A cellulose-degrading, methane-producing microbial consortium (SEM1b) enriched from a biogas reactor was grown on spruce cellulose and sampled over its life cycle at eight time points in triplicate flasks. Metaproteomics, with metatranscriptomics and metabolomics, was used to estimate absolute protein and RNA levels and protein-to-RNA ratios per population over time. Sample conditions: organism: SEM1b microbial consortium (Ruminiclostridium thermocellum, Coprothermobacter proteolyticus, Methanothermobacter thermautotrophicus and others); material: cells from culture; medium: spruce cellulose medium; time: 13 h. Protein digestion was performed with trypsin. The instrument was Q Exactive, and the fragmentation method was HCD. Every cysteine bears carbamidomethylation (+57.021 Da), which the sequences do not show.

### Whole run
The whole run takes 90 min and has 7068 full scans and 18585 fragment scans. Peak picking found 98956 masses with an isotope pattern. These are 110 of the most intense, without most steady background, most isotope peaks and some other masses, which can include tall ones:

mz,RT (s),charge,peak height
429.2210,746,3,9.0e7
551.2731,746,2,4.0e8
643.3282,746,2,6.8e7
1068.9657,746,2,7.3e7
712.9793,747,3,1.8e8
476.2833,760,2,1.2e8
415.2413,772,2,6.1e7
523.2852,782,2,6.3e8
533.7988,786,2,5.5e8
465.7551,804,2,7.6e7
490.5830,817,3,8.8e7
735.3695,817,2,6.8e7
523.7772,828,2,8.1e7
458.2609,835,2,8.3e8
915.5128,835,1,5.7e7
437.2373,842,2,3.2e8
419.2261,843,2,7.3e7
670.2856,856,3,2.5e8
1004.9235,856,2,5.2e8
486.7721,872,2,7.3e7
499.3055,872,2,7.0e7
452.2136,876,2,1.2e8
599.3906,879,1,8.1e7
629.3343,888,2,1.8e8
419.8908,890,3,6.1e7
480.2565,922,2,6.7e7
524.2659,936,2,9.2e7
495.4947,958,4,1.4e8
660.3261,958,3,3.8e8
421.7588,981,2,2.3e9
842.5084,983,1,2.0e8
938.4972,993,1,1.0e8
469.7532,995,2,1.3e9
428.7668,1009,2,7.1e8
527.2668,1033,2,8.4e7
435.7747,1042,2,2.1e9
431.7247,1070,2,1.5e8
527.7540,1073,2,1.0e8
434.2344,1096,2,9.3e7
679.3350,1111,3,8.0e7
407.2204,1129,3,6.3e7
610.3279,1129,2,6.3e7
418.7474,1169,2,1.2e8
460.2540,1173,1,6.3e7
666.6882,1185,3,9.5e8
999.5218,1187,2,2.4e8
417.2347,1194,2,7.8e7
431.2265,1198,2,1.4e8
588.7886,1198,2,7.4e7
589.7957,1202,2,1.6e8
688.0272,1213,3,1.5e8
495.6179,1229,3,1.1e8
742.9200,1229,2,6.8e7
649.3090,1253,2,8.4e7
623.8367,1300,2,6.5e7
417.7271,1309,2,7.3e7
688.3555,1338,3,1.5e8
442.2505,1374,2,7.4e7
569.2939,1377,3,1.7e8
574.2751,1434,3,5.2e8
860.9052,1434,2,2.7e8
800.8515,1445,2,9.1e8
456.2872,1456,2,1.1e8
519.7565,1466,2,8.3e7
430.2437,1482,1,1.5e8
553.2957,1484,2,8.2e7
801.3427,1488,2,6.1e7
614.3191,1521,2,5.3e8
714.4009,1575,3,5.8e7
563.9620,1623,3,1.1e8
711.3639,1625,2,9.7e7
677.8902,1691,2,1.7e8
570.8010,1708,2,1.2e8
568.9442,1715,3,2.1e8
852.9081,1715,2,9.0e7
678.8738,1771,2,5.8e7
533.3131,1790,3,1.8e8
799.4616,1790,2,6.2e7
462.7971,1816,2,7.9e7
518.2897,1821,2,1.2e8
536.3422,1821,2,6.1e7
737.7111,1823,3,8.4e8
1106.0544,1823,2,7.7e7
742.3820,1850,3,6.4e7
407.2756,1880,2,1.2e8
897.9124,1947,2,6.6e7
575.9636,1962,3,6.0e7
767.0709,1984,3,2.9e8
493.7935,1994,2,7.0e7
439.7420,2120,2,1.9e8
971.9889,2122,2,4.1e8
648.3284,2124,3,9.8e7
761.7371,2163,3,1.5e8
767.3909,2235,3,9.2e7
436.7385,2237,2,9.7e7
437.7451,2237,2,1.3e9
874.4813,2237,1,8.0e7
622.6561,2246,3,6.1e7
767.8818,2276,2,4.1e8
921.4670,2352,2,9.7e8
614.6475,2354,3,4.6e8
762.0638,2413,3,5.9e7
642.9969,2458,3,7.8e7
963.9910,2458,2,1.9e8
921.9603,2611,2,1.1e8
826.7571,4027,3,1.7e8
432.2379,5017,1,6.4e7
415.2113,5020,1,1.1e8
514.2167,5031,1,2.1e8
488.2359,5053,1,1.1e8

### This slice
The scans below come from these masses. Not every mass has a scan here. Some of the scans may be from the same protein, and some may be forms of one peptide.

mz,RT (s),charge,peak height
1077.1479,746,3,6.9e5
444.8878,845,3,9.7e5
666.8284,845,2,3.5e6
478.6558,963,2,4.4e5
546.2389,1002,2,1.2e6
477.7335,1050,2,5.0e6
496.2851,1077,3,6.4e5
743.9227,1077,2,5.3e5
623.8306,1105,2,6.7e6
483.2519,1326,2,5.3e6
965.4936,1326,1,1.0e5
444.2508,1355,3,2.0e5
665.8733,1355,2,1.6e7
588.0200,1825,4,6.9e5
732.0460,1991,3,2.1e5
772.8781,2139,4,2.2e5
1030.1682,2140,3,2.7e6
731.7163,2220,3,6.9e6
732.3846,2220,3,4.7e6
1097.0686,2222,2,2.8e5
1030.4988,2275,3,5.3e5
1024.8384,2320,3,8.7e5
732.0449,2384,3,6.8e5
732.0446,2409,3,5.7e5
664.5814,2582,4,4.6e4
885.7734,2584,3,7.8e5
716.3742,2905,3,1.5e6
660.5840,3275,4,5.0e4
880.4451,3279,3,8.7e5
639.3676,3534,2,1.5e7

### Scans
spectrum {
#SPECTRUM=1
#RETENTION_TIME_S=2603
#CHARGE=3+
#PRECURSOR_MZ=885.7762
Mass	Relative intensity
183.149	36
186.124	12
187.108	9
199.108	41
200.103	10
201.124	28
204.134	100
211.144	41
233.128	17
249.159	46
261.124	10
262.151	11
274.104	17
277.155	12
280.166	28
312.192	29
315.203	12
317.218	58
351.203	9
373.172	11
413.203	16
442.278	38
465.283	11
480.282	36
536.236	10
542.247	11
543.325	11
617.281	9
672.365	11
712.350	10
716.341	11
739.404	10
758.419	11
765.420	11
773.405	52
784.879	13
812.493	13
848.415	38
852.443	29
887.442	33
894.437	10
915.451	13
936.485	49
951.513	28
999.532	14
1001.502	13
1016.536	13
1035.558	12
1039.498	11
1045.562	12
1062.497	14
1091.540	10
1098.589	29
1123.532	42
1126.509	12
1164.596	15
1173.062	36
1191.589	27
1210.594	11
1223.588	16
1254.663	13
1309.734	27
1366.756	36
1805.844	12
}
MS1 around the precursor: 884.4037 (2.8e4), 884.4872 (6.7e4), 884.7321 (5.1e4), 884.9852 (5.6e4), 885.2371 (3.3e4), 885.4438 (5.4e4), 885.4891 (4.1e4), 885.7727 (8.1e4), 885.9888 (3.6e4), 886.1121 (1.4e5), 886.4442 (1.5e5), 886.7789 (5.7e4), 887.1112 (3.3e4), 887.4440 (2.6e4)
Interpreted peaks:
204.134	y2
317.218	y3
211.144	b2
480.282	y4
183.149	a2
852.443	y8
312.192	b3
1098.589	y10
951.513	y9
274.104	int(SGE)
413.203	int(PTVD)
784.879	y14++
186.124	y2-H2O
765.420	y7
373.172	int(VSGE)
542.247	int(PTVDE)
716.341	y13++
187.108	y2-NH3
Putative IDs:
  IPTVDETAFIHDM[+15.9949]AFVSGEVYIGK: 0.90
Protein: Putative carbonic anhydrase (paaY, B5Y950, Coprothermobacter proteolyticus)

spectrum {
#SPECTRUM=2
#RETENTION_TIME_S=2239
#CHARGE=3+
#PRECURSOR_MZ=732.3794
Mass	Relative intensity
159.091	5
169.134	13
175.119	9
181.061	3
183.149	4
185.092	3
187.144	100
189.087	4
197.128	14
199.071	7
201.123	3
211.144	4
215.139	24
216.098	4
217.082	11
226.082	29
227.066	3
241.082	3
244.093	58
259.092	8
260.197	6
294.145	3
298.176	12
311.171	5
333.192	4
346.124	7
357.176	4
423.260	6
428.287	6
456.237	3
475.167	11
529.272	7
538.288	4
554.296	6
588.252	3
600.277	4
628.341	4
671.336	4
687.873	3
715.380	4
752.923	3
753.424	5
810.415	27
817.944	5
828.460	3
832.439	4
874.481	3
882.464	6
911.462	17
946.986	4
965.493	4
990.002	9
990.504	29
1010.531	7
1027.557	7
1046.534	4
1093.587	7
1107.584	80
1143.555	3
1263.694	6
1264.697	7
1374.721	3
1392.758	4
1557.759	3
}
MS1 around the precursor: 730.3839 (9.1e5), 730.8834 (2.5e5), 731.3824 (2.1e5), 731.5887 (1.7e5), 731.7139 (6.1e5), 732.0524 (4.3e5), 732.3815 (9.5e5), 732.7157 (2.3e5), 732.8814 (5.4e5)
Interpreted peaks:
187.144	a2
990.504	y17++
215.139	b2
197.128	b2-H2O
475.167	int(SEEE)
1264.697	y11 isotope
346.124	int(SEE)
1093.587	y9
260.197	y2
1263.694	y11
882.464	y15++
423.260	y3
753.424	y13++
817.944	y14++
671.336	b12-NH3++
946.986	y16++
965.493	y8
538.288	y4
1392.758	y12
1374.721	y12-H2O
687.873	y12-H2O++
Putative IDs:
  TLSEEEIQ[+0.9840]GIKENALDYIK picked at isotope +1: 0.85
Protein: Putative carbonic anhydrase (paaY, B5Y950, Coprothermobacter proteolyticus)

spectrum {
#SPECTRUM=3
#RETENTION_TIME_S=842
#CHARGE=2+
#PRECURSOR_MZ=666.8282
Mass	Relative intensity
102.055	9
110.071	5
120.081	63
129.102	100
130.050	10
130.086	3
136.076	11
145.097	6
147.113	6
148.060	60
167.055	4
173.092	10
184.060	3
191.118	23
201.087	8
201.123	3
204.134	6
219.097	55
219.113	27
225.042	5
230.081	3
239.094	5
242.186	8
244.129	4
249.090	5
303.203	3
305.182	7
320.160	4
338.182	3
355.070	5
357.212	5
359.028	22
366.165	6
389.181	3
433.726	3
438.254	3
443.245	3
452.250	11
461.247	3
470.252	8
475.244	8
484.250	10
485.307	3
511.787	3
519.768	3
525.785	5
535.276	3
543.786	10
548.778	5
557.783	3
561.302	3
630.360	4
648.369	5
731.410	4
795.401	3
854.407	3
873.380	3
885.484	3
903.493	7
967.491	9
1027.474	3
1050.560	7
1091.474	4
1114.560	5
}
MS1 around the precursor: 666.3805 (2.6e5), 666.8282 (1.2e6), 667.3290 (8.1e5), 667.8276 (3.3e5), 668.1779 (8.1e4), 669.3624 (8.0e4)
Interpreted peaks:
120.081	Imm-F
148.060	y1
219.097	y2
219.113	int(AF)
191.118	int(AF-CO)
136.076	Imm-Y
484.250	b8++
130.050	y1-H2O
173.092	int(TA)
102.055	Imm-E
967.491	b8
242.186	b2
201.087	y2-H2O
475.244	b8-H2O++
903.493	b8-CH4SO
1050.560	b9-CH4SO
145.097	int(TA-CO)
366.165	y3
357.212	b3
249.090	int(M[+15.9949]T)
648.369	b5
548.778	b9-H2O++
1114.560	b9
731.410	b6-CH4SO
320.160	int(TAF)
1091.474	y9
630.360	b5-H2O
244.129	int(KD)
485.307	b4
557.783	b9++
795.401	b6
1027.474	y9-CH4SO
Putative IDs:
  LKDKYM[+15.9949]TAFAE: 0.98
Protein: Putative carbonic anhydrase (paaY, B5Y950, Coprothermobacter proteolyticus)

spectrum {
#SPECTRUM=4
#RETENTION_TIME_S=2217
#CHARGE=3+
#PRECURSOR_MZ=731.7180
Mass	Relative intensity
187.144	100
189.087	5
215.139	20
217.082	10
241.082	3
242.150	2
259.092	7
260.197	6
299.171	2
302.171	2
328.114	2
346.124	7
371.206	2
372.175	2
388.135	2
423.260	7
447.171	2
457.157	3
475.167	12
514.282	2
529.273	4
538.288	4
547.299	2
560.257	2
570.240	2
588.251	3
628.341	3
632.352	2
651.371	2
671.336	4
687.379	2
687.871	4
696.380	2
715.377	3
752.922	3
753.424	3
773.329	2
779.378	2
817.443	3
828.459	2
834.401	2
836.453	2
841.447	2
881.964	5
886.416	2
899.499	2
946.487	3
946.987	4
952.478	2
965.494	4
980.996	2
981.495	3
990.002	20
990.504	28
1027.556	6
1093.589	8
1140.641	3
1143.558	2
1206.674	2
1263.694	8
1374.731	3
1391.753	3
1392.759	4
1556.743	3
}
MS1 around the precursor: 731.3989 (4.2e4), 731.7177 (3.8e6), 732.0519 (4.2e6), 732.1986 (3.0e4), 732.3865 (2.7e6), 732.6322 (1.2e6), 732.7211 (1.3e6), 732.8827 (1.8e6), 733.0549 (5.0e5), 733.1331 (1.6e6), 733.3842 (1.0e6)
Interpreted peaks:
187.144	a2
990.504	y17++ isotope
990.002	y17++
215.139	b2
475.167	int(SEEE)
217.082	int(SE)
1263.694	y11
1093.589	y9
423.260	y3
259.092	int(EE)
346.124	int(SEE)
260.197	y2
881.964	y15++
189.087	int(SE-CO)
965.494	y8
946.987	y16++ isotope
1392.759	y12 isotope
538.288	y4
687.871	y12-NH3++
1374.731	y12-NH3
817.443	y14++
753.424	y13++ isotope
981.495	y17-NH3++
1391.753	y12
946.487	y16++
752.922	y13++
241.082	int(EE-H2O)
836.453	y7
696.380	y12++
547.299	y9++
302.171	b3
560.257	b5
388.135	int(EEE)
632.352	y11++
651.371	y5
687.379	y12-H2O++
1206.674	y10
980.996	y17-H2O++
299.171	int(IQG)
328.114	int(SEE-H2O)
372.175	int(EEI)
242.150	int(IQ)
Putative IDs:
  TLSEEEIQGIKENALDYIK: 0.99
Protein: Putative carbonic anhydrase (paaY, B5Y950, Coprothermobacter proteolyticus)
Likely also present: ITTYHVIAQIINVGM[+15.9949]NGDETLVSAHSK (4+), giving y3 371.206, y5 529.273, y6 628.341, b6 715.377, b7 828.459, b8 899.499, b9 1027.556, b10 1140.641, y11 1143.558

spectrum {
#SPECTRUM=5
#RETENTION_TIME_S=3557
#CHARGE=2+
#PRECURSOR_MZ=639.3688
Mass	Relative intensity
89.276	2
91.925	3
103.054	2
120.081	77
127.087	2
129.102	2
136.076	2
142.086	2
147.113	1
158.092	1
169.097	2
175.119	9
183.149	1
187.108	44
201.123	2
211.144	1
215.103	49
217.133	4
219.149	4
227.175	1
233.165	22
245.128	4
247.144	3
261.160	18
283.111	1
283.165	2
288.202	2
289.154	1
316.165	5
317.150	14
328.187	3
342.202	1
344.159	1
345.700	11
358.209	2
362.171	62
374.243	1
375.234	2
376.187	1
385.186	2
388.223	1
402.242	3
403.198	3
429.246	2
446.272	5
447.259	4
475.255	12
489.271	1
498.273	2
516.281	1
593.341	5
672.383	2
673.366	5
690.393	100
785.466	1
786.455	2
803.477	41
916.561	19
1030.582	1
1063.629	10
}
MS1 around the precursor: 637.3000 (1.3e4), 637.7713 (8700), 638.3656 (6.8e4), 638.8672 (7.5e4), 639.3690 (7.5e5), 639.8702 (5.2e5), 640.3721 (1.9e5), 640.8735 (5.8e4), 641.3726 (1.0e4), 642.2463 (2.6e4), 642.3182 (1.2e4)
Interpreted peaks:
690.393	y6
120.081	Imm-F
362.171	b3
215.103	b2
187.108	a2
803.477	y7
233.165	int(FI-CO)
916.561	y8
261.160	int(FI)
475.255	b4
345.700	y6++
1063.629	y9
175.119	y1
316.165	int(PFA)
673.366	y6-NH3
593.341	y5
446.272	y4
447.259	a4
245.128	int(PF)
217.133	int(PF-CO)
219.149	int(VF-CO)
403.198	int(PFAS)
402.242	y7++
247.144	int(VF)
375.234	y3
786.455	y7-NH3
429.246	y4-NH3
201.123	int(SI)
672.383	y6-H2O
358.209	y3-NH3
288.202	y2
158.092	y1-NH3
374.243	int(FIL)
211.144	int(LP)
227.175	int(IL)
516.281	int(PFASI)
785.466	y7-H2O
183.149	int(LP-CO)
344.159	b3-H2O
Putative IDs:
  DVFILPFASIR: 0.99
Protein: Putative carbonic anhydrase (paaY, B5Y950, Coprothermobacter proteolyticus)

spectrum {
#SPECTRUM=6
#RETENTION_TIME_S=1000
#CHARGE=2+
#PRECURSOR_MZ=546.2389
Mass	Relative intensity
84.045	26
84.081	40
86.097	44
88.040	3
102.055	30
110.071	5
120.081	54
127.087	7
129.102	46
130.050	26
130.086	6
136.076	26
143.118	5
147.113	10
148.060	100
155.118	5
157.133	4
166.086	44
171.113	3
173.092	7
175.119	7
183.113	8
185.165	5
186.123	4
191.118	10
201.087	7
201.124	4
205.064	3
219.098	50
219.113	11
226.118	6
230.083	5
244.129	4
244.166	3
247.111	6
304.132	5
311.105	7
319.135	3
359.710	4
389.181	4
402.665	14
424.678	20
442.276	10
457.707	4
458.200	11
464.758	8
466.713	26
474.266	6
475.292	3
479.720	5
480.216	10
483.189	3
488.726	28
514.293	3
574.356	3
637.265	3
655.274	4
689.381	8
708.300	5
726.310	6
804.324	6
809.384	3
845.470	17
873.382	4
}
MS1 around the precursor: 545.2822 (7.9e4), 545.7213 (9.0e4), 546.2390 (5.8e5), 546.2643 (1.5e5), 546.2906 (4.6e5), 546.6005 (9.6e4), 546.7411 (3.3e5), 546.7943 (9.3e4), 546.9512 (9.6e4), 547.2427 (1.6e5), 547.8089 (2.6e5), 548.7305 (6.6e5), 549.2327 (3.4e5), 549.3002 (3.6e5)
Compared with scan 3, this peptide measures about 241.18 Da lighter. Recurring here: that scan's y1 and y2. Moved by the same mass: scan 3's b4 to 244.129 (b2 here), b8 to 726.310 (b6 here), b9 to 873.382 (b7 here).
Interpreted peaks:
148.060	y1
120.081	Imm-F
219.098	y2
84.081	Imm-K-NH3
102.055	Imm-E
488.726	y8++
130.050	y1-H2O
136.076	Imm-Y
84.045	Imm-E-H2O
219.113	int(AF)
191.118	int(AF-CO)
480.216	y8-NH3++
201.087	y2-H2O
173.092	int(TA)
311.105	int(YM[+15.9949])
726.310	b6
226.118	b2-H2O
479.720	y8-H2O++
708.300	b6-H2O
389.181	b3-H2O
873.382	b7
655.274	b5
244.129	b2
319.135	b5-H2O++
88.040	a1
637.265	b5-H2O
483.189	int(YM[+15.9949]TA)
809.384	b7-CH4SO
Putative IDs:
  DKYM[+15.9949]TAFAE: 0.99
Protein: Putative carbonic anhydrase (paaY, B5Y950, Coprothermobacter proteolyticus)
Likely also present: VM[+15.9949]GVDVNTLK (2+), giving y1 147.113, b2 247.111, b3 304.132, y5 574.356, y6 689.381, y8 845.470

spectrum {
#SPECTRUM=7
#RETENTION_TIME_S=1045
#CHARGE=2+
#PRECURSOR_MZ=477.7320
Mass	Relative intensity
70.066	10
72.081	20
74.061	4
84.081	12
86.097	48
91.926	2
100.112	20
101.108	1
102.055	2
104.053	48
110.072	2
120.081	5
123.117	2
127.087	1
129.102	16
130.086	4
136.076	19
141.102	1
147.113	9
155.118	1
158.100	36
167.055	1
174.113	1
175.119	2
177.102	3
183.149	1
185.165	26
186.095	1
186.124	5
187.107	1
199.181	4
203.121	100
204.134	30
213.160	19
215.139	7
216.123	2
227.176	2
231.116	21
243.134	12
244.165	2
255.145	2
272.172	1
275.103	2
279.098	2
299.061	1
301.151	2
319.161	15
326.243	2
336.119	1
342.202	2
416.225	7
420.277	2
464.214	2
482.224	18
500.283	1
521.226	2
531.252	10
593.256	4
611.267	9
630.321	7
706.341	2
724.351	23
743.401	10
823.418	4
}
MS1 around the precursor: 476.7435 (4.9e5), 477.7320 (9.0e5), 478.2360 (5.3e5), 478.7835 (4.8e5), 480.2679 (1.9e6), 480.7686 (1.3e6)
Interpreted peaks:
203.121	a2
86.097	Imm-L/I
104.053	Imm-M
204.134	y2
185.165	int(VL-CO)
724.351	y6
231.116	b2
72.081	Imm-V
213.160	int(VL)
136.076	Imm-Y
482.224	y4
129.102	y1-H2O
319.161	y3
84.081	Imm-K-NH3
243.134	int(LE)
611.267	y5
147.113	y1
215.139	int(LE-CO)
186.124	y2-H2O
823.418	y7
130.086	y1-NH3
593.256	y5-H2O
464.214	y4-H2O
301.151	y3-H2O
342.202	int(VLE)
279.098	int(YD)
706.341	y6-H2O
102.055	Imm-E
521.226	int(LEYD)
187.107	y2-NH3
101.108	Imm-K
336.119	int(YDG)
Putative IDs:
  MVLEYDGK: 0.90
Protein: Putative carbonic anhydrase (paaY, B5Y950, Coprothermobacter proteolyticus)

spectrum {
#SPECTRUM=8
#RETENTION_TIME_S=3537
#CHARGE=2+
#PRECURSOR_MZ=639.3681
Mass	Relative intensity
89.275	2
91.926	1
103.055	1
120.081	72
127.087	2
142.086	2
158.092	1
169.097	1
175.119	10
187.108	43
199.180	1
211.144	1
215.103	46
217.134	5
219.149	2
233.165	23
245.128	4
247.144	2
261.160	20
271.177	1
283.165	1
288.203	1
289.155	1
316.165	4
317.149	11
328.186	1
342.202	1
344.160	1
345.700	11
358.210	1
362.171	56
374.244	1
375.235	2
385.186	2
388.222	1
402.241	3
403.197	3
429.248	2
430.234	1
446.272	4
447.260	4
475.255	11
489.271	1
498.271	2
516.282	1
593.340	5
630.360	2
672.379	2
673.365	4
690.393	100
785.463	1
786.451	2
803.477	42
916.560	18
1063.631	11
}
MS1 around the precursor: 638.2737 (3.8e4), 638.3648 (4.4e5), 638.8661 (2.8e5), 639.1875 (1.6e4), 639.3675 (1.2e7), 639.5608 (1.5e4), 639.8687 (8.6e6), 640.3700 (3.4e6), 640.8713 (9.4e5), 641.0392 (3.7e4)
The same precursor as scan 5 and at about the same time. Recurring here: that scan's y4, y5, y6, y6++, y7, y7++, y8 and y9.
Interpreted peaks:
690.393	y6
120.081	Imm-F
362.171	b3
215.103	b2
187.108	a2
803.477	y7
233.165	int(FI-CO)
261.160	int(FI)
916.560	y8
475.255	b4
345.700	y6++
1063.631	y9
175.119	y1
593.340	y5
217.134	int(PF-CO)
316.165	int(PFA)
245.128	int(PF)
673.365	y6-NH3
447.260	a4
446.272	y4
402.241	y7++
403.197	int(PFAS)
247.144	int(VF)
672.379	y6-H2O
630.360	precursor-H2O++
375.235	y3
219.149	int(VF-CO)
429.248	y4-NH3
786.451	y7-NH3
374.244	int(FIL)
785.463	y7-H2O
158.092	y1-NH3
516.282	int(PFASI)
344.160	b3-H2O
211.144	int(LP)
358.210	y3-NH3
271.177	y2-NH3
288.203	y2
Putative IDs:
  DVFILPFASIR: 0.99
Protein: Putative carbonic anhydrase (paaY, B5Y950, Coprothermobacter proteolyticus)

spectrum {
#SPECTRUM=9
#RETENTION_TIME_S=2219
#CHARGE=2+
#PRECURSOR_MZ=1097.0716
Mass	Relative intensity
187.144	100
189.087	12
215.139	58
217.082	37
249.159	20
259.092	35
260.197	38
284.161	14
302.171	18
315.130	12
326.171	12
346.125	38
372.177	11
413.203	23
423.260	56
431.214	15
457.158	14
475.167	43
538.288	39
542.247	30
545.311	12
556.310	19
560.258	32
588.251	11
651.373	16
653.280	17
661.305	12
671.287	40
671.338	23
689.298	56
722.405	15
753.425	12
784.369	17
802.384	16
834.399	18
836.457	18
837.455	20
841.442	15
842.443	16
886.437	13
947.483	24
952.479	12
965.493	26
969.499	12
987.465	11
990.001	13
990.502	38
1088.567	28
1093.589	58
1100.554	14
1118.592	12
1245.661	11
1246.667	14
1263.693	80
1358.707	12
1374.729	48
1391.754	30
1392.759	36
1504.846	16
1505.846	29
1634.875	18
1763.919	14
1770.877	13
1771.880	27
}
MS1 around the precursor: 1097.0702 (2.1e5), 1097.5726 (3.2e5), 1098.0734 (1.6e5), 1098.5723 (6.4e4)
Same neutral mass as scan 4, at another charge and at about the same time. The peaks in common include that scan's y4, y5, y7, y8, y9, y11, y12 and y17++.
Interpreted peaks:
187.144	a2
1263.693	y11
1093.589	y9
215.139	b2
423.260	y3
689.298	b6
1374.729	y12-NH3
475.167	int(SEEE)
671.287	b6-H2O
538.288	y4
260.197	y2
346.125	int(SEE)
217.082	int(SE)
1392.759	y12 isotope
259.092	int(EE)
560.258	b5
542.247	b5-H2O
1391.754	y12
1771.880	b16 isotope
965.493	y8
947.483	y8-H2O
413.203	b4-H2O
836.457	y7
302.171	b3
784.369	b7-H2O
1504.846	y13
802.384	b7
651.373	y5
431.214	b4
722.405	y6
1100.554	b10
284.161	b3-H2O
1246.667	y11-NH3
1770.877	b16
990.001	y17++
315.130	int(ENA)
189.087	int(SE-CO)
661.305	a6
987.465	b9
372.177	int(EEI)
Putative IDs:
  TLSEEEIQGIKENALDYIK: 0.99
Protein: Putative carbonic anhydrase (paaY, B5Y950, Coprothermobacter proteolyticus)

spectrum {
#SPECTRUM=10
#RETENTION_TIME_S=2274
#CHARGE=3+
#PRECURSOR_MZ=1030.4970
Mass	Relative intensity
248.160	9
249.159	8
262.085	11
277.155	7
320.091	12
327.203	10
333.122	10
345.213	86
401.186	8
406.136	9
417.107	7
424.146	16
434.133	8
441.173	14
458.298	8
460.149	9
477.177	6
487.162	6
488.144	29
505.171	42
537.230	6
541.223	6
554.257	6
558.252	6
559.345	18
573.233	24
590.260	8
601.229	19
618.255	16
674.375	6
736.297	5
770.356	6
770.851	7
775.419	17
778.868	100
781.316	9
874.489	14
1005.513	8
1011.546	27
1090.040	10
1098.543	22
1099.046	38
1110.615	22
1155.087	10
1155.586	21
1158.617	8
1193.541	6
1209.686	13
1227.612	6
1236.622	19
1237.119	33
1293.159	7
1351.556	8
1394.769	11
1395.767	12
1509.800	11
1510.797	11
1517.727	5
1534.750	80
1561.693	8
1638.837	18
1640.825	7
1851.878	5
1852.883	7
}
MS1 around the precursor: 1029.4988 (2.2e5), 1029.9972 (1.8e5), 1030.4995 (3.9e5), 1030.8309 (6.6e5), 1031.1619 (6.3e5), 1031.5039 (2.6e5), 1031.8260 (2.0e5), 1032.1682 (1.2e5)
Interpreted peaks:
345.213	y3
505.171	b5
1099.046	y21++ isotope
1237.119	y23++ isotope
488.144	b5-NH3
1011.546	y9
1098.543	y21++
1110.615	y10
1155.586	y22++ isotope
601.229	b6-NH3
1236.622	y23++
559.345	y5
1638.837	y15
775.419	y7
618.255	b6
874.489	y8
441.173	b5-CH4SO
1209.686	y11
1395.767	y13 isotope
320.091	b3
1510.797	y14 isotope
1394.769	y13
262.085	int(M[+15.9949]N)
1509.800	y14
327.203	y3-H2O
333.122	int(M[+15.9949]NA)
1155.087	y22++
248.160	y2
781.316	b7
458.298	y4
1005.513	y19++
249.159	int(IY-CO)
434.133	b4
590.260	a6
277.155	int(IY)
1293.159	y24++
417.107	b4-NH3
477.177	a5
674.375	y6
487.162	b5-H2O
554.257	b6-CH4SO
1227.612	y23-H2O++
Putative IDs:
  GDM[+15.9949]NAIYIGEGSNIQ[+0.9840]DNAVVHVTDTLPTK: 0.80
  GDM[+15.9949]NAIYIGEGSNIQDN[+0.9840]AVVHVTDTLPTK: 0.15
The site of the modification is ambiguous.
Protein: Putative carbonic anhydrase (paaY, B5Y950, Coprothermobacter proteolyticus)

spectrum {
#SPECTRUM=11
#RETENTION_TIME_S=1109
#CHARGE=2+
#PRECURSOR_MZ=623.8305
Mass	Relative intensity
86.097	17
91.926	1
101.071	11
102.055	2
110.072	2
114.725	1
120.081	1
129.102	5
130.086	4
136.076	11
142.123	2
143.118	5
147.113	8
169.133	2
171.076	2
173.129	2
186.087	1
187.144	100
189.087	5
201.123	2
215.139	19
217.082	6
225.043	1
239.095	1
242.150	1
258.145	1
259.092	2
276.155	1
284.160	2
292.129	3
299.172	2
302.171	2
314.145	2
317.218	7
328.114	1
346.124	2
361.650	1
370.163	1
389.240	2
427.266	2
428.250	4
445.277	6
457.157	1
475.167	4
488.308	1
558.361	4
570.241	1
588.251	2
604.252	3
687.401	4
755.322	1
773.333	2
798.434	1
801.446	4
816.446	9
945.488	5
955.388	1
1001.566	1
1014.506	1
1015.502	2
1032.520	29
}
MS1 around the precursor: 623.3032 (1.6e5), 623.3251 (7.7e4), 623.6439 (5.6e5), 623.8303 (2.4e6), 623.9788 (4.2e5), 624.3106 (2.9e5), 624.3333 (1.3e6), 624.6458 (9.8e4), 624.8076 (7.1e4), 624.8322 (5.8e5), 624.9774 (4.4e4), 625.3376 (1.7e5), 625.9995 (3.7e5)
Compared with scan 9, this peptide measures about 946.48 Da lighter. The peaks in common include scan 9's b2 and b3. Moved by the same mass: scan 9's y11 to 317.218 (y3 here), y12 to 445.277 (y4 here), y13 to 558.361 (y5 here).
Interpreted peaks:
187.144	a2
1032.520	y9
215.139	b2
86.097	Imm-L/I
101.071	Imm-Q
816.446	y7
147.113	y1
317.218	y3
217.082	int(SE)
445.277	y4
945.488	y8
189.087	int(SE-CO)
129.102	y1-H2O
130.086	y1-NH3
475.167	int(SEEE)
558.361	y5
687.401	y6
428.250	y4-NH3
259.092	int(EE)
299.172	int(IQG)
201.123	int(LS)
302.171	b3
284.160	b3-H2O
102.055	Imm-E
173.129	int(LS-CO)
427.266	y4-H2O
346.124	int(SEE)
1015.502	y9-NH3
186.087	int(QG)
1014.506	y9-H2O
798.434	y7-H2O
242.150	int(IQ)
328.114	int(SEE-H2O)
Putative IDs:
  TLSEEEIQGIK: 0.99
Protein: Putative carbonic anhydrase (paaY, B5Y950, Coprothermobacter proteolyticus)

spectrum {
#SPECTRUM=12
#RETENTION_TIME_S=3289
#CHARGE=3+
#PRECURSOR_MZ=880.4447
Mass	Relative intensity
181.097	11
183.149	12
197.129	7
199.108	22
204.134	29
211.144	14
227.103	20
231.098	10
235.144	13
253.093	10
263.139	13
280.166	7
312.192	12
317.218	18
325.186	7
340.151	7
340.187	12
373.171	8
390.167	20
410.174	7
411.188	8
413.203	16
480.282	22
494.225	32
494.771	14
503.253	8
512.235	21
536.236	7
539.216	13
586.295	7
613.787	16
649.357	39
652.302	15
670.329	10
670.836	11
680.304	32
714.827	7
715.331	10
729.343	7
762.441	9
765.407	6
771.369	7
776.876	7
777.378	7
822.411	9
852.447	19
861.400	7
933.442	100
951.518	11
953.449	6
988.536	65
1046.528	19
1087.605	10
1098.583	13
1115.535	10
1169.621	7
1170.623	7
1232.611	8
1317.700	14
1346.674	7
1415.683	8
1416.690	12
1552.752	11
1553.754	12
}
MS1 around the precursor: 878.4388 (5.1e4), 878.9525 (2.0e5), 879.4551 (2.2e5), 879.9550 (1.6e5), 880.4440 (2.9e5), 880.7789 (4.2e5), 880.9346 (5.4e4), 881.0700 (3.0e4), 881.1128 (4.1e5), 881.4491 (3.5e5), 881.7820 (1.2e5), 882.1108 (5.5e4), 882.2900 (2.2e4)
Against scan 1, this peptide measures about 15.99 Da lighter. Shared peaks include scan 1's b3, y2, y3, y4, y7, y8, y9 and y10. Shifted by that mass, divided by the ion's charge: scan 1's y14++ to 776.876.
Interpreted peaks:
204.134	y2
480.282	y4
852.447	y8
317.218	y3
413.203	int(PTVD)
211.144	b2
1098.583	y10
312.192	b3
1553.754	y14 isotope
1416.690	y13 isotope
183.149	a2
670.836	b12++ isotope
951.518	y9
1552.752	y14
670.329	b12++
1415.683	y13
373.171	int(VSGE)
777.378	y14++ isotope
1170.623	y11 isotope
776.876	y14++
771.369	b14++
1169.621	y11
765.407	y7
Putative IDs:
  IPTVDETAFIHDMAFVSGEVYIGK: 0.99
Protein: Putative carbonic anhydrase (paaY, B5Y950, Coprothermobacter proteolyticus)

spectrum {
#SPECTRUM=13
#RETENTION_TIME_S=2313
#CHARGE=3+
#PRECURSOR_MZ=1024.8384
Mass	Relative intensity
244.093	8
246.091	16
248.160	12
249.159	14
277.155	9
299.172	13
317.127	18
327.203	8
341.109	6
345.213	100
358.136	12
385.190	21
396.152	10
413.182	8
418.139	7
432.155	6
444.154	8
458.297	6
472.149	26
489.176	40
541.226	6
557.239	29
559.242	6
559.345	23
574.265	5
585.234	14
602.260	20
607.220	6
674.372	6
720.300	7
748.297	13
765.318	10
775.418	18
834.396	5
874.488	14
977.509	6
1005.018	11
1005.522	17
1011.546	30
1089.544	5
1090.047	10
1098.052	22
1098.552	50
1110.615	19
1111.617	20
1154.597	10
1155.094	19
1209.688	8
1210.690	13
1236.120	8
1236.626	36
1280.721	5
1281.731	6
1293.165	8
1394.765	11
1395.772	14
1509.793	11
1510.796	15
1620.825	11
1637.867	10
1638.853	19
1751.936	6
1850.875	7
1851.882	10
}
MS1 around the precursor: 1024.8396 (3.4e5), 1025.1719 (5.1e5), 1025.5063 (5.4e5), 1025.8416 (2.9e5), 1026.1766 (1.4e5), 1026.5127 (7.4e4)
Interpreted peaks:
345.213	y3
1098.552	y21++ isotope
489.176	b5
1011.546	y9
472.149	b5-NH3
559.345	y5
1098.052	y21++
1111.617	y10 isotope
602.260	b6
1155.094	y22++ isotope
1110.615	y10
317.127	int(MNA)
775.418	y7
1005.522	y19++ isotope
246.091	int(MN)
1510.796	y14 isotope
1395.772	y13 isotope
249.159	int(IY-CO)
874.488	y8
585.234	b6-NH3
748.297	b7-NH3
299.172	int(NAI)
358.136	int(QDN)
248.160	y2
1005.018	y19++
1509.793	y14
1394.765	y13
1620.825	y15-NH3
765.318	b7
1154.597	y22++
1090.047	y21-NH3++ isotope
277.155	int(IY)
1236.120	y23++
1209.688	y11
244.093	int(QD)
327.203	y3-H2O
418.139	b4
674.372	y6
1281.731	y12 isotope
458.297	y4
432.155	int(DMNA)
1280.721	y12
1089.544	y21-NH3++
574.265	a6
Putative IDs:
  GDMNAIYIGEGSNIQDNAVVHVTDTLPTK: 0.99
Protein: Putative carbonic anhydrase (paaY, B5Y950, Coprothermobacter proteolyticus)

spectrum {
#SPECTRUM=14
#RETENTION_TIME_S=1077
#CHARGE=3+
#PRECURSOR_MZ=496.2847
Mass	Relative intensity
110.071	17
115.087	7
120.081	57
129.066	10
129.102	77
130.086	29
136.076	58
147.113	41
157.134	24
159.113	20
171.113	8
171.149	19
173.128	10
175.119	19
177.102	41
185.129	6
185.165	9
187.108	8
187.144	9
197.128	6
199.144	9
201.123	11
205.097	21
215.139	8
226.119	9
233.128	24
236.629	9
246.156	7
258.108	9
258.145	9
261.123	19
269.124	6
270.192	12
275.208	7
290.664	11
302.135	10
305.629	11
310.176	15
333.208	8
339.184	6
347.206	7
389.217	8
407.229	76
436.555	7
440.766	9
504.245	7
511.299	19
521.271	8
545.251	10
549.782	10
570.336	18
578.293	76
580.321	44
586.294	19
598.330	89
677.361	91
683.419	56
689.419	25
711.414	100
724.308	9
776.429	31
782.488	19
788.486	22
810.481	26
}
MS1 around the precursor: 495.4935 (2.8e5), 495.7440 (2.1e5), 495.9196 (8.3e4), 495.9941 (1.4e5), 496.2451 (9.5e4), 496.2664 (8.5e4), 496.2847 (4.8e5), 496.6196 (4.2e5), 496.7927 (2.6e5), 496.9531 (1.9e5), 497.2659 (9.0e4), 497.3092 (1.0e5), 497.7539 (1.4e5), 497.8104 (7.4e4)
Interpreted peaks:
711.414	b7
677.361	y6
598.330	b6
129.102	y1-H2O
407.229	y3
578.293	y5
136.076	Imm-Y
683.419	a7
580.321	b6-H2O
147.113	y1
776.429	y7
130.086	y1-NH3
810.481	b8
233.128	int(PY-CO)
175.119	b3-H2O++
261.123	int(PY)
511.299	b5
782.488	a8
171.149	int(VV-CO)
570.336	a6
310.176	y2
270.192	b2
201.123	int(SL)
290.664	b6-H2O++
173.128	int(SL-CO)
258.145	int(GSL)
199.144	int(VV)
521.271	y4
389.217	y3-H2O
504.245	y4-NH3
347.206	b7-H2O++
269.124	int(GNP)
339.184	y6++
Putative IDs:
  RIPSGSLVVGNPYK: 0.99
Protein: Putative carbonic anhydrase (paaY, B5Y950, Coprothermobacter proteolyticus)

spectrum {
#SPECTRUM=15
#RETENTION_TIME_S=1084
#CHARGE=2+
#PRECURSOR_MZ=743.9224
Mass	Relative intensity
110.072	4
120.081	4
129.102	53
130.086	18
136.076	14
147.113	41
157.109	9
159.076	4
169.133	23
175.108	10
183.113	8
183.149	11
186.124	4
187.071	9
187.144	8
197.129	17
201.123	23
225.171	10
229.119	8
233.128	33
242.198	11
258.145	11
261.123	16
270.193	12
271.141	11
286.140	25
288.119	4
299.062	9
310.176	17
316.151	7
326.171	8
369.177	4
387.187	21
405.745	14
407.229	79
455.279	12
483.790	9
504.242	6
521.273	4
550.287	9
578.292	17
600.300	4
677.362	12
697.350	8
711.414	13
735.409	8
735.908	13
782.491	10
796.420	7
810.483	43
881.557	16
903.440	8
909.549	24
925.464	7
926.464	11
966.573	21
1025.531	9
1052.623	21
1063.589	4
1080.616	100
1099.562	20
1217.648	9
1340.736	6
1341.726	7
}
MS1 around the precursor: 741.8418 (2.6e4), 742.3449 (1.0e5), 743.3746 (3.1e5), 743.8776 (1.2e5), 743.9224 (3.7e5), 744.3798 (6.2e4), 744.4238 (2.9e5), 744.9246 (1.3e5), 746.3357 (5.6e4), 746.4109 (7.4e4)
The same neutral mass as scan 14, at another charge and at about the same time. Recurring here: that scan's b7, b8, y1, y2, y3, y4, y5 and y6.
Interpreted peaks:
1080.616	b11
407.229	y3
129.102	y1-H2O
810.483	b8
147.113	y1
233.128	int(PY-CO)
909.549	b9
201.123	int(SL)
1052.623	a11
966.573	b10
130.086	y1-NH3
578.292	y5
310.176	y2
261.123	int(PY)
881.557	a9
136.076	Imm-Y
405.745	b8++
735.908	precursor-NH3++ isotope
711.414	b7
455.279	b9++
270.193	b2
677.362	y6
258.145	int(GSL)
242.198	a2
271.141	int(VGN)
782.491	a8
1217.648	y12
483.790	b10++
183.113	int(SL-H2O)
735.409	precursor-NH3++
1340.736	b13
504.242	y4-NH3
521.273	y4
1063.589	b11-NH3
Putative IDs:
  RIPSGSLVVGNPYK: 0.99
Protein: Putative carbonic anhydrase (paaY, B5Y950, Coprothermobacter proteolyticus)

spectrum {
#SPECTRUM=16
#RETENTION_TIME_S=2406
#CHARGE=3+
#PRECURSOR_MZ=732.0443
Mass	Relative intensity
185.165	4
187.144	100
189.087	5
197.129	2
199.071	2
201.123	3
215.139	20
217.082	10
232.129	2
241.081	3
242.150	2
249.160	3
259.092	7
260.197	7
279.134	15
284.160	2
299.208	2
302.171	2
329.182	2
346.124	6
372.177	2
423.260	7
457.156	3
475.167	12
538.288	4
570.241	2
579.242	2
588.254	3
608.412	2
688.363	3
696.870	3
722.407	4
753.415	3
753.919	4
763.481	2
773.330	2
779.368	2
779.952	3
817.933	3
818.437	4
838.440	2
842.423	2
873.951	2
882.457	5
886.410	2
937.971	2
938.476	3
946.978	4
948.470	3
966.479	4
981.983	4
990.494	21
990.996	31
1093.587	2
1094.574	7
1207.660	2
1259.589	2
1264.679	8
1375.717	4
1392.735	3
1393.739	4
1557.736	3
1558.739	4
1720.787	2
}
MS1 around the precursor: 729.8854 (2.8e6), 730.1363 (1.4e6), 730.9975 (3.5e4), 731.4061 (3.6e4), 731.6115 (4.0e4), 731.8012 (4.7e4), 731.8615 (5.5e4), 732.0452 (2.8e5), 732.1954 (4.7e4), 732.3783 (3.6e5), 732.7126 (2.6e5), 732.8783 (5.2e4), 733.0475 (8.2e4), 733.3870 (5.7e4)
Against scan 4, this peptide measures about 0.98 Da heavier. Shared peaks include that scan's b2, b3, y2, y3 and y4. Moved by the same mass: that scan's y8 to 966.479, y9 to 1094.574, y10 to 1207.660, y11 to 1264.679, y12 to 1392.735.
Interpreted peaks:
187.144	a2
990.996	y17++ isotope
990.494	y17++
215.139	b2
475.167	int(SEEE)
217.082	int(SE)
1264.679	y11
260.197	y2
1094.574	y9
259.092	int(EE)
423.260	y3
346.124	int(SEE)
882.457	y15++
189.087	int(SE-CO)
538.288	y4
966.479	y8
818.437	y14++ isotope
753.919	y13++ isotope
1375.717	y12-NH3
1393.739	y12 isotope
722.407	y6
981.983	y17-NH3++
946.978	y16++
696.870	y12++
688.363	y12-NH3++
1392.735	y12
753.415	y13++
201.123	int(LS)
938.476	y16-H2O++ isotope
948.470	y8-H2O
817.933	y14++
241.081	int(EE-H2O)
197.129	b2-H2O
284.160	b3-H2O
873.951	y15-NH3++
242.150	int(IQ)
372.177	int(EEI)
302.171	b3
1207.660	y10
199.071	int(SE-H2O)
299.208	int(GIK)
937.971	y16-H2O++
Putative IDs:
  TLSEEEIQGIKEN[+0.9840]ALDYIK: 0.95
Protein: Putative carbonic anhydrase (paaY, B5Y950, Coprothermobacter proteolyticus)

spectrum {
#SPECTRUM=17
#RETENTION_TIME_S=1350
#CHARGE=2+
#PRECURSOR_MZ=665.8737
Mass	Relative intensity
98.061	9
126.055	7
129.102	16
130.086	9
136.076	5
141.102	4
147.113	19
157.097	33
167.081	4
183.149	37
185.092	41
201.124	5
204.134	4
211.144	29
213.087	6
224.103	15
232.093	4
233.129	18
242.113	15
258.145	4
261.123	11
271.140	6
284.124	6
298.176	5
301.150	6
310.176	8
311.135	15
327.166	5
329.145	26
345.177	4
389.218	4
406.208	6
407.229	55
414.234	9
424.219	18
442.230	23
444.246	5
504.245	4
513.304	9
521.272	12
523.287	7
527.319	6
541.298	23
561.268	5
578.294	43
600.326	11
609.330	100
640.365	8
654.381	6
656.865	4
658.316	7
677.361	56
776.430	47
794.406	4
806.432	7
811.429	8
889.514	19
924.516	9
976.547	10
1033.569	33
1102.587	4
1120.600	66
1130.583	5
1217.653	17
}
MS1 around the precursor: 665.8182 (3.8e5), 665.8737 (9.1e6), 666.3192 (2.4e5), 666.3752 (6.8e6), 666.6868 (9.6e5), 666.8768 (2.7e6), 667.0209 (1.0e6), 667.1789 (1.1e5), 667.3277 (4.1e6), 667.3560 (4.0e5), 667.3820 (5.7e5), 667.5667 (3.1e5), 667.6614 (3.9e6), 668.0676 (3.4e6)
Compared with scan 15, the neutral mass is about 156.10 Da lighter. Recurring here: scan 15's y1, y2, y3, y4, y5, y6 and y12. Shifted by that mass: scan 15's b8 to 654.381 (b7 here), b11 to 924.516 (b10 here).
Interpreted peaks:
609.330	y12++
1120.600	y11
677.361	y6
407.229	y3
776.430	y7
578.294	y5
185.092	int(PS)
183.149	a2
157.097	int(VG)
1033.569	y10
211.144	b2
329.145	int(PSGS)
541.298	int(PSGSLV)
442.230	b5
889.514	y8
147.113	y1
424.219	b5-H2O
233.129	int(PY-CO)
1217.653	y12
129.102	y1-H2O
224.103	int(PSG-H2O)
242.113	int(PSG)
521.272	y4
261.123	int(PY)
600.326	y12-H2O++
976.547	y9
414.234	a5
130.086	y1-NH3
924.516	b10
310.176	y2
271.140	int(VGN)
654.381	b7
298.176	b3
136.076	Imm-Y
201.124	int(SL)
561.268	y5-NH3
1102.587	y11-H2O
345.177	int(SGSL)
504.245	y4-NH3
232.093	int(SGS)
389.218	y3-H2O
167.081	int(PS-H2O)
656.865	precursor-H2O++
258.145	int(GSL)
Putative IDs:
  IPSGSLVVGNPYK: 0.99
Protein: Putative carbonic anhydrase (paaY, B5Y950, Coprothermobacter proteolyticus)

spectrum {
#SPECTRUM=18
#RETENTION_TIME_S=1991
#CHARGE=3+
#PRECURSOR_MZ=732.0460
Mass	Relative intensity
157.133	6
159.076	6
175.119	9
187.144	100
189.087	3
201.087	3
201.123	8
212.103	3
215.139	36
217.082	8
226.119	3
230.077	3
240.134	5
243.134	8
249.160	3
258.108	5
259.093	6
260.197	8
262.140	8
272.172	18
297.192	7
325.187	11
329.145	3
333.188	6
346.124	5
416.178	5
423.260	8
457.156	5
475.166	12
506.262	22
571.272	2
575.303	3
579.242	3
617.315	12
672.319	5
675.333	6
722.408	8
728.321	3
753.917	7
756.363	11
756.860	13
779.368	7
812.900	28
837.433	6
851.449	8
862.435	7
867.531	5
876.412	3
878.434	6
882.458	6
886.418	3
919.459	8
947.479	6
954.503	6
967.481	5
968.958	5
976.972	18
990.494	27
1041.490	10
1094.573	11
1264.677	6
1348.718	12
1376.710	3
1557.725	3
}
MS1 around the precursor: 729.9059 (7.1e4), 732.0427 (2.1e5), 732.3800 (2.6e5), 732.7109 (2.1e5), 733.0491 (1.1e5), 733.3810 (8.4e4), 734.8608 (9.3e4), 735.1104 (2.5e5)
The same precursor as scan 16, but 7 min earlier. Shared peaks include scan 16's b2, y2, y3, y6, y9, y11, y15++ and y17++.
Interpreted peaks:
187.144	a2
215.139	b2
990.494	y17++
475.166	int(SEEE)
1094.573	y9
423.260	y3
722.408	y6
260.197	y2
837.433	y7
882.458	y15++
1264.677	y11
346.124	int(SEE)
Putative IDs:
  TLSEEEIQGIKEN[+0.9840]ALDYIK: 0.90
Protein: Putative carbonic anhydrase (paaY, B5Y950, Coprothermobacter proteolyticus)

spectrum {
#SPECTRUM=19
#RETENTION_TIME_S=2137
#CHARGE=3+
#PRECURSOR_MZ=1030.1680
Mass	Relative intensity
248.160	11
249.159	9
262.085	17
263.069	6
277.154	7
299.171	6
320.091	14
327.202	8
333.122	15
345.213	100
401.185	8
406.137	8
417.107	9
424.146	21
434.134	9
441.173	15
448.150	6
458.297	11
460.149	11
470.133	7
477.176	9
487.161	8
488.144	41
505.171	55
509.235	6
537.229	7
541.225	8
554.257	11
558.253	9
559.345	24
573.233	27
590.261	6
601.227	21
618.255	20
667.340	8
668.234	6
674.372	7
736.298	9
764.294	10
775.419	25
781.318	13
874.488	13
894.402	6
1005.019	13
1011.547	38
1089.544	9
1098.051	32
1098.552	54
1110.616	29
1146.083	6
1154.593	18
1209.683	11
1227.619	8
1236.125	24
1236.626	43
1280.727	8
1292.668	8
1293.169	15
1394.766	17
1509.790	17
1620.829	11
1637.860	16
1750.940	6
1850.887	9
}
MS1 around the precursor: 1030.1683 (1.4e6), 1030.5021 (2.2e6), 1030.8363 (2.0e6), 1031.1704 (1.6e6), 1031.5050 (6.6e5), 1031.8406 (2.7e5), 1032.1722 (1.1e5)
Relative to scan 13, this peptide measures about 15.99 Da heavier. Recurring here: that scan's y11, y12, y13, y14, y19++, y21++, y22++ and y23++. Moved by the same mass: scan 13's b4 to 434.134, b5 to 505.171, b6 to 618.255, b7 to 781.318.
Interpreted peaks:
345.213	y3
505.171	b5
1098.552	y21++ isotope
1236.626	y23++ isotope
488.144	b5-NH3
1011.547	y9
1098.051	y21++
1110.616	y10
775.419	y7
559.345	y5
1236.125	y23++
601.227	b6-NH3
618.255	b6
1154.593	y22++
1394.766	y13
262.085	int(M[+15.9949]N)
1509.790	y14
1637.860	y15
333.122	int(M[+15.9949]NA)
1293.169	y24++ isotope
441.173	b5-CH4SO
320.091	b3
1005.019	y19++
874.488	y8
781.318	b7
248.160	y2
458.297	y4
1209.683	y11
1620.829	y15-NH3
554.257	b6-CH4SO
764.294	b7-NH3
249.159	int(IY-CO)
1089.544	y21-NH3++
417.107	b4-NH3
434.134	b4
477.176	a5
327.202	y3-H2O
1292.668	y24++
406.137	a4
1280.727	y12
487.161	b5-H2O
1227.619	y23-NH3++
277.154	int(IY)
674.372	y6
894.402	b8
590.261	a6
299.171	int(NAI)
263.069	int(DM[+15.9949])
448.150	int(DM[+15.9949]NA)
1146.083	y22-NH3++
1750.940	y16
Putative IDs:
  GDM[+15.9949]NAIYIGEGSNIQDNAVVHVTDTLPTK: 0.99
Protein: Putative carbonic anhydrase (paaY, B5Y950, Coprothermobacter proteolyticus)

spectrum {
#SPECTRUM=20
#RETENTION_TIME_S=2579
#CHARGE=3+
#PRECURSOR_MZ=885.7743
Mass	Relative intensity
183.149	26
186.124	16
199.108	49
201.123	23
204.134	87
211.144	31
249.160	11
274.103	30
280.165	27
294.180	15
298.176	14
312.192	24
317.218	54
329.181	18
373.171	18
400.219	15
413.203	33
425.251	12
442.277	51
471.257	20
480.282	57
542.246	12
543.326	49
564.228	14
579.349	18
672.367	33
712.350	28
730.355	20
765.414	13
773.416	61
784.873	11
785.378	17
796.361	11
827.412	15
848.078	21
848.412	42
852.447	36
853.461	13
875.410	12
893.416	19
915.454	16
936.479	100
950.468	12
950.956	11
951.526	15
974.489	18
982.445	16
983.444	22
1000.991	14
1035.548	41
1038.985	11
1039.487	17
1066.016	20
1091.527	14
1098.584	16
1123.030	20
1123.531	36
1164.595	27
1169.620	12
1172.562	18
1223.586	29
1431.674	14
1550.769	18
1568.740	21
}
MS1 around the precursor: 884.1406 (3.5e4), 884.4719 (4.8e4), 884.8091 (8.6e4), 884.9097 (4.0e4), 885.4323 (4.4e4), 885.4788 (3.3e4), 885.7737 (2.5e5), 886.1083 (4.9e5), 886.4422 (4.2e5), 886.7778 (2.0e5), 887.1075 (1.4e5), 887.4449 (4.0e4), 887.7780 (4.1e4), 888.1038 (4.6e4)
Same precursor as scan 1 and at about the same time. Recurring here: that scan's b3, y2, y3, y4, y7, y8, y10 and y14++.
Interpreted peaks:
204.134	y2
480.282	y4
317.218	y3
848.412	y23+++ isotope
1123.531	y20++ isotope
852.447	y8
413.203	int(PTVD)
211.144	b2
274.103	int(SGE)
280.165	int(PTV-H2O)
183.149	a2
312.192	b3
848.078	y23+++
1568.740	y14
1123.030	y20++
373.171	int(VSGE)
579.349	y5
1172.562	y21++
974.489	b9
1039.487	b19++ isotope
785.378	y14++ isotope
1098.584	y10
186.124	y2-H2O
827.412	b8
294.180	b3-H2O
298.176	int(PTV)
1000.991	y18++
1431.674	y13
765.414	y7
542.246	int(PTVDE)
950.468	y17++
1169.620	y11
784.873	y14++
1038.985	b19++
Putative IDs:
  IPTVDETAFIHDM[+15.9949]AFVSGEVYIGK: 0.99
Protein: Putative carbonic anhydrase (paaY, B5Y950, Coprothermobacter proteolyticus)

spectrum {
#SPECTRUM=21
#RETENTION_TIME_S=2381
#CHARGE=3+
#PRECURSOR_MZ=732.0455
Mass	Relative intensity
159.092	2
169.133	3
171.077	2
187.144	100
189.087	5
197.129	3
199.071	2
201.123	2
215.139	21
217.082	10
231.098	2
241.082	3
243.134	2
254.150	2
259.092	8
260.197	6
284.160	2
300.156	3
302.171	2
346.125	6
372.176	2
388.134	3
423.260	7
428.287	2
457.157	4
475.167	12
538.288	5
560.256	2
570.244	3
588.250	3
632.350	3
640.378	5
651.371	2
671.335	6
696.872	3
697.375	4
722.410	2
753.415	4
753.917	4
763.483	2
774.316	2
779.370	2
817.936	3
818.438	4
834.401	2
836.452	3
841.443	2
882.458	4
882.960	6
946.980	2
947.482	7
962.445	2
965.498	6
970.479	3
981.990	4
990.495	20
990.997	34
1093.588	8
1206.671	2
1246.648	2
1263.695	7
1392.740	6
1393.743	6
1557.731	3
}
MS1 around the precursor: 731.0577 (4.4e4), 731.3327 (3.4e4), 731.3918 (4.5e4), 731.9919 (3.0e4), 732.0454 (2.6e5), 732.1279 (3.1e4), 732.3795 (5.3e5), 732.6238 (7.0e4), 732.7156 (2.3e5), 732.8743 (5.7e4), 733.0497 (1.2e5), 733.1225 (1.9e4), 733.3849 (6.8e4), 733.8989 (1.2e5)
Same precursor as scan 18, but 7 min later. A modification may sit on another residue here, which would move the fragments between the two sites. Recurring here: that scan's b2, y2, y3, y6, y15++ and y17++.
Interpreted peaks:
187.144	a2
990.997	y17++ isotope
215.139	b2
990.495	y17++
475.167	int(SEEE)
217.082	int(SE)
1093.588	y9
259.092	int(EE)
423.260	y3
947.482	y8-H2O
1263.695	y11
965.498	y8
882.960	y15++ isotope
1393.743	y12 isotope
1392.740	y12
346.125	int(SEE)
260.197	y2
538.288	y4
189.087	int(SE-CO)
818.438	y7-H2O
882.458	y15++
753.917	y13++ isotope
697.375	y12++ isotope
753.415	y13++
981.990	y17-NH3++
817.936	y14++
632.350	y11++
696.872	y12++
836.452	y7
388.134	int(EEE)
300.156	int(IQ[+0.9840]G)
241.082	int(EE-H2O)
197.129	b2-H2O
199.071	int(SE-H2O)
372.176	int(EEI)
302.171	b3
284.160	b3-H2O
560.256	b5
243.134	int(EI)
651.371	y5
946.980	y16++
722.410	y6
201.123	int(LS)
231.098	int(EE-CO)
1206.671	y10
Putative IDs:
  TLSEEEIQ[+0.9840]GIKENALDYIK: 0.99
Protein: Putative carbonic anhydrase (paaY, B5Y950, Coprothermobacter proteolyticus)

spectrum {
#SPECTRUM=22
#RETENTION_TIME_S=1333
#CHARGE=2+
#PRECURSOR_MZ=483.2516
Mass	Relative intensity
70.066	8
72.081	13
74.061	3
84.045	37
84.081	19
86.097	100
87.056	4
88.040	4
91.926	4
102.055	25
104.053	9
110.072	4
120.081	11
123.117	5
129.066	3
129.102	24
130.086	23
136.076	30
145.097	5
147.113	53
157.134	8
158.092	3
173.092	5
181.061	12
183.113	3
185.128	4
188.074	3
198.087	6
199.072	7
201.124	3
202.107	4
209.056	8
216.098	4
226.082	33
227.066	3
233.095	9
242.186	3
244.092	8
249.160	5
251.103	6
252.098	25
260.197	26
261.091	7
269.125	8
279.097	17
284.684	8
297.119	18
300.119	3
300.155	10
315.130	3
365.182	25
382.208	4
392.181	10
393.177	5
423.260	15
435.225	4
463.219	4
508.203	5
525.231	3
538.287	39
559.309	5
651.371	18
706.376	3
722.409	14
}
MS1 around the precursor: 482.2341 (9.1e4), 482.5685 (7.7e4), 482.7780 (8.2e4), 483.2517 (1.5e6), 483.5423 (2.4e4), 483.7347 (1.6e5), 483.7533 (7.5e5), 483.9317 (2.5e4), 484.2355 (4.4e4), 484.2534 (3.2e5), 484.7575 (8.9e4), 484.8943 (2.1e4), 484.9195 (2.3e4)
Against scan 9, this peptide measures about 1227.64 Da lighter. The peaks in common include scan 9's y2, y3, y4, y5 and y6.
Interpreted peaks:
86.097	Imm-L/I
147.113	y1
538.287	y4
84.045	Imm-E-H2O
226.082	b2-H2O
136.076	Imm-Y
260.197	y2
102.055	a1
129.102	y1-H2O
130.086	y1-NH3
84.081	Imm-K-NH3
651.371	y5
297.119	b3-H2O
279.097	int(DY)
423.260	y3
722.409	y6
392.181	int(LDY)
300.155	int(ALD)
244.092	b2
157.134	int(AL-CO)
251.103	int(DY-CO)
87.056	Imm-N
185.128	int(AL)
216.098	a2
88.040	Imm-D
463.219	int(ALDY)
525.231	b5-H2O
227.066	b2-NH3
315.130	b3
242.186	y2-H2O
Putative IDs:
  ENALDYIK: 0.99
Protein: Putative carbonic anhydrase (paaY, B5Y950, Coprothermobacter proteolyticus)

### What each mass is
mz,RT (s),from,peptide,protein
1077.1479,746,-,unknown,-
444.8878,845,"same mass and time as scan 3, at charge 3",LKDKYM[+15.9949]TAFAE,paaY
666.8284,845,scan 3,LKDKYM[+15.9949]TAFAE,paaY
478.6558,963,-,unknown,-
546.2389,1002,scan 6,DKYM[+15.9949]TAFAE,paaY
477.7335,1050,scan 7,MVLEYDGK,paaY
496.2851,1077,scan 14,RIPSGSLVVGNPYK,paaY
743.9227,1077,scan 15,RIPSGSLVVGNPYK,paaY
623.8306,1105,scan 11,TLSEEEIQGIK,paaY
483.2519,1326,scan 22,ENALDYIK,paaY
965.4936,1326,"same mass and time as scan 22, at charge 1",ENALDYIK,paaY
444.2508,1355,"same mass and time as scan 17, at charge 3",IPSGSLVVGNPYK,paaY
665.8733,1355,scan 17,IPSGSLVVGNPYK,paaY
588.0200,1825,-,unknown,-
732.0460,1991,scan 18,TLSEEEIQGIKEN[+0.9840]ALDYIK,paaY
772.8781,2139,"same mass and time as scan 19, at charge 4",GDM[+15.9949]NAIYIGEGSNIQDNAVVHVTDTLPTK,paaY
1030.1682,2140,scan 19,GDM[+15.9949]NAIYIGEGSNIQDNAVVHVTDTLPTK,paaY
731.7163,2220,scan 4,TLSEEEIQGIKENALDYIK,paaY
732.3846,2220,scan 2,TLSEEEIQ[+0.9840]GIKENALDYIK picked at isotope +1,paaY
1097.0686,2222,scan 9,TLSEEEIQGIKENALDYIK,paaY
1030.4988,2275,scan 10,GDM[+15.9949]NAIYIGEGSNIQ[+0.9840]DNAVVHVTDTLPTK (site uncertain),paaY
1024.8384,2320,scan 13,GDMNAIYIGEGSNIQDNAVVHVTDTLPTK,paaY
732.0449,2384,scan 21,TLSEEEIQ[+0.9840]GIKENALDYIK,paaY
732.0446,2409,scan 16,TLSEEEIQGIKEN[+0.9840]ALDYIK,paaY
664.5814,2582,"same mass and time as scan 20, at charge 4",IPTVDETAFIHDM[+15.9949]AFVSGEVYIGK,paaY
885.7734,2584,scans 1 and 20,IPTVDETAFIHDM[+15.9949]AFVSGEVYIGK,paaY
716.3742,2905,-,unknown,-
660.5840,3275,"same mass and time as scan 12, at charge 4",IPTVDETAFIHDMAFVSGEVYIGK,paaY
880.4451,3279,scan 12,IPTVDETAFIHDMAFVSGEVYIGK,paaY
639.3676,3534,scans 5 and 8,DVFILPFASIR,paaY

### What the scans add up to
- Scans 1, 2, 3, 4, 5, 6, 7, 8, 9, 10, 11, 12, 13, 14, 15, 16, 17, 18, 19, 20, 21 and 22: 11 peptides of Putative carbonic anhydrase (paaY, B5Y950, Coprothermobacter proteolyticus). These scans cover residues 1-72, 125-138 and 142-171 of its 171 residues.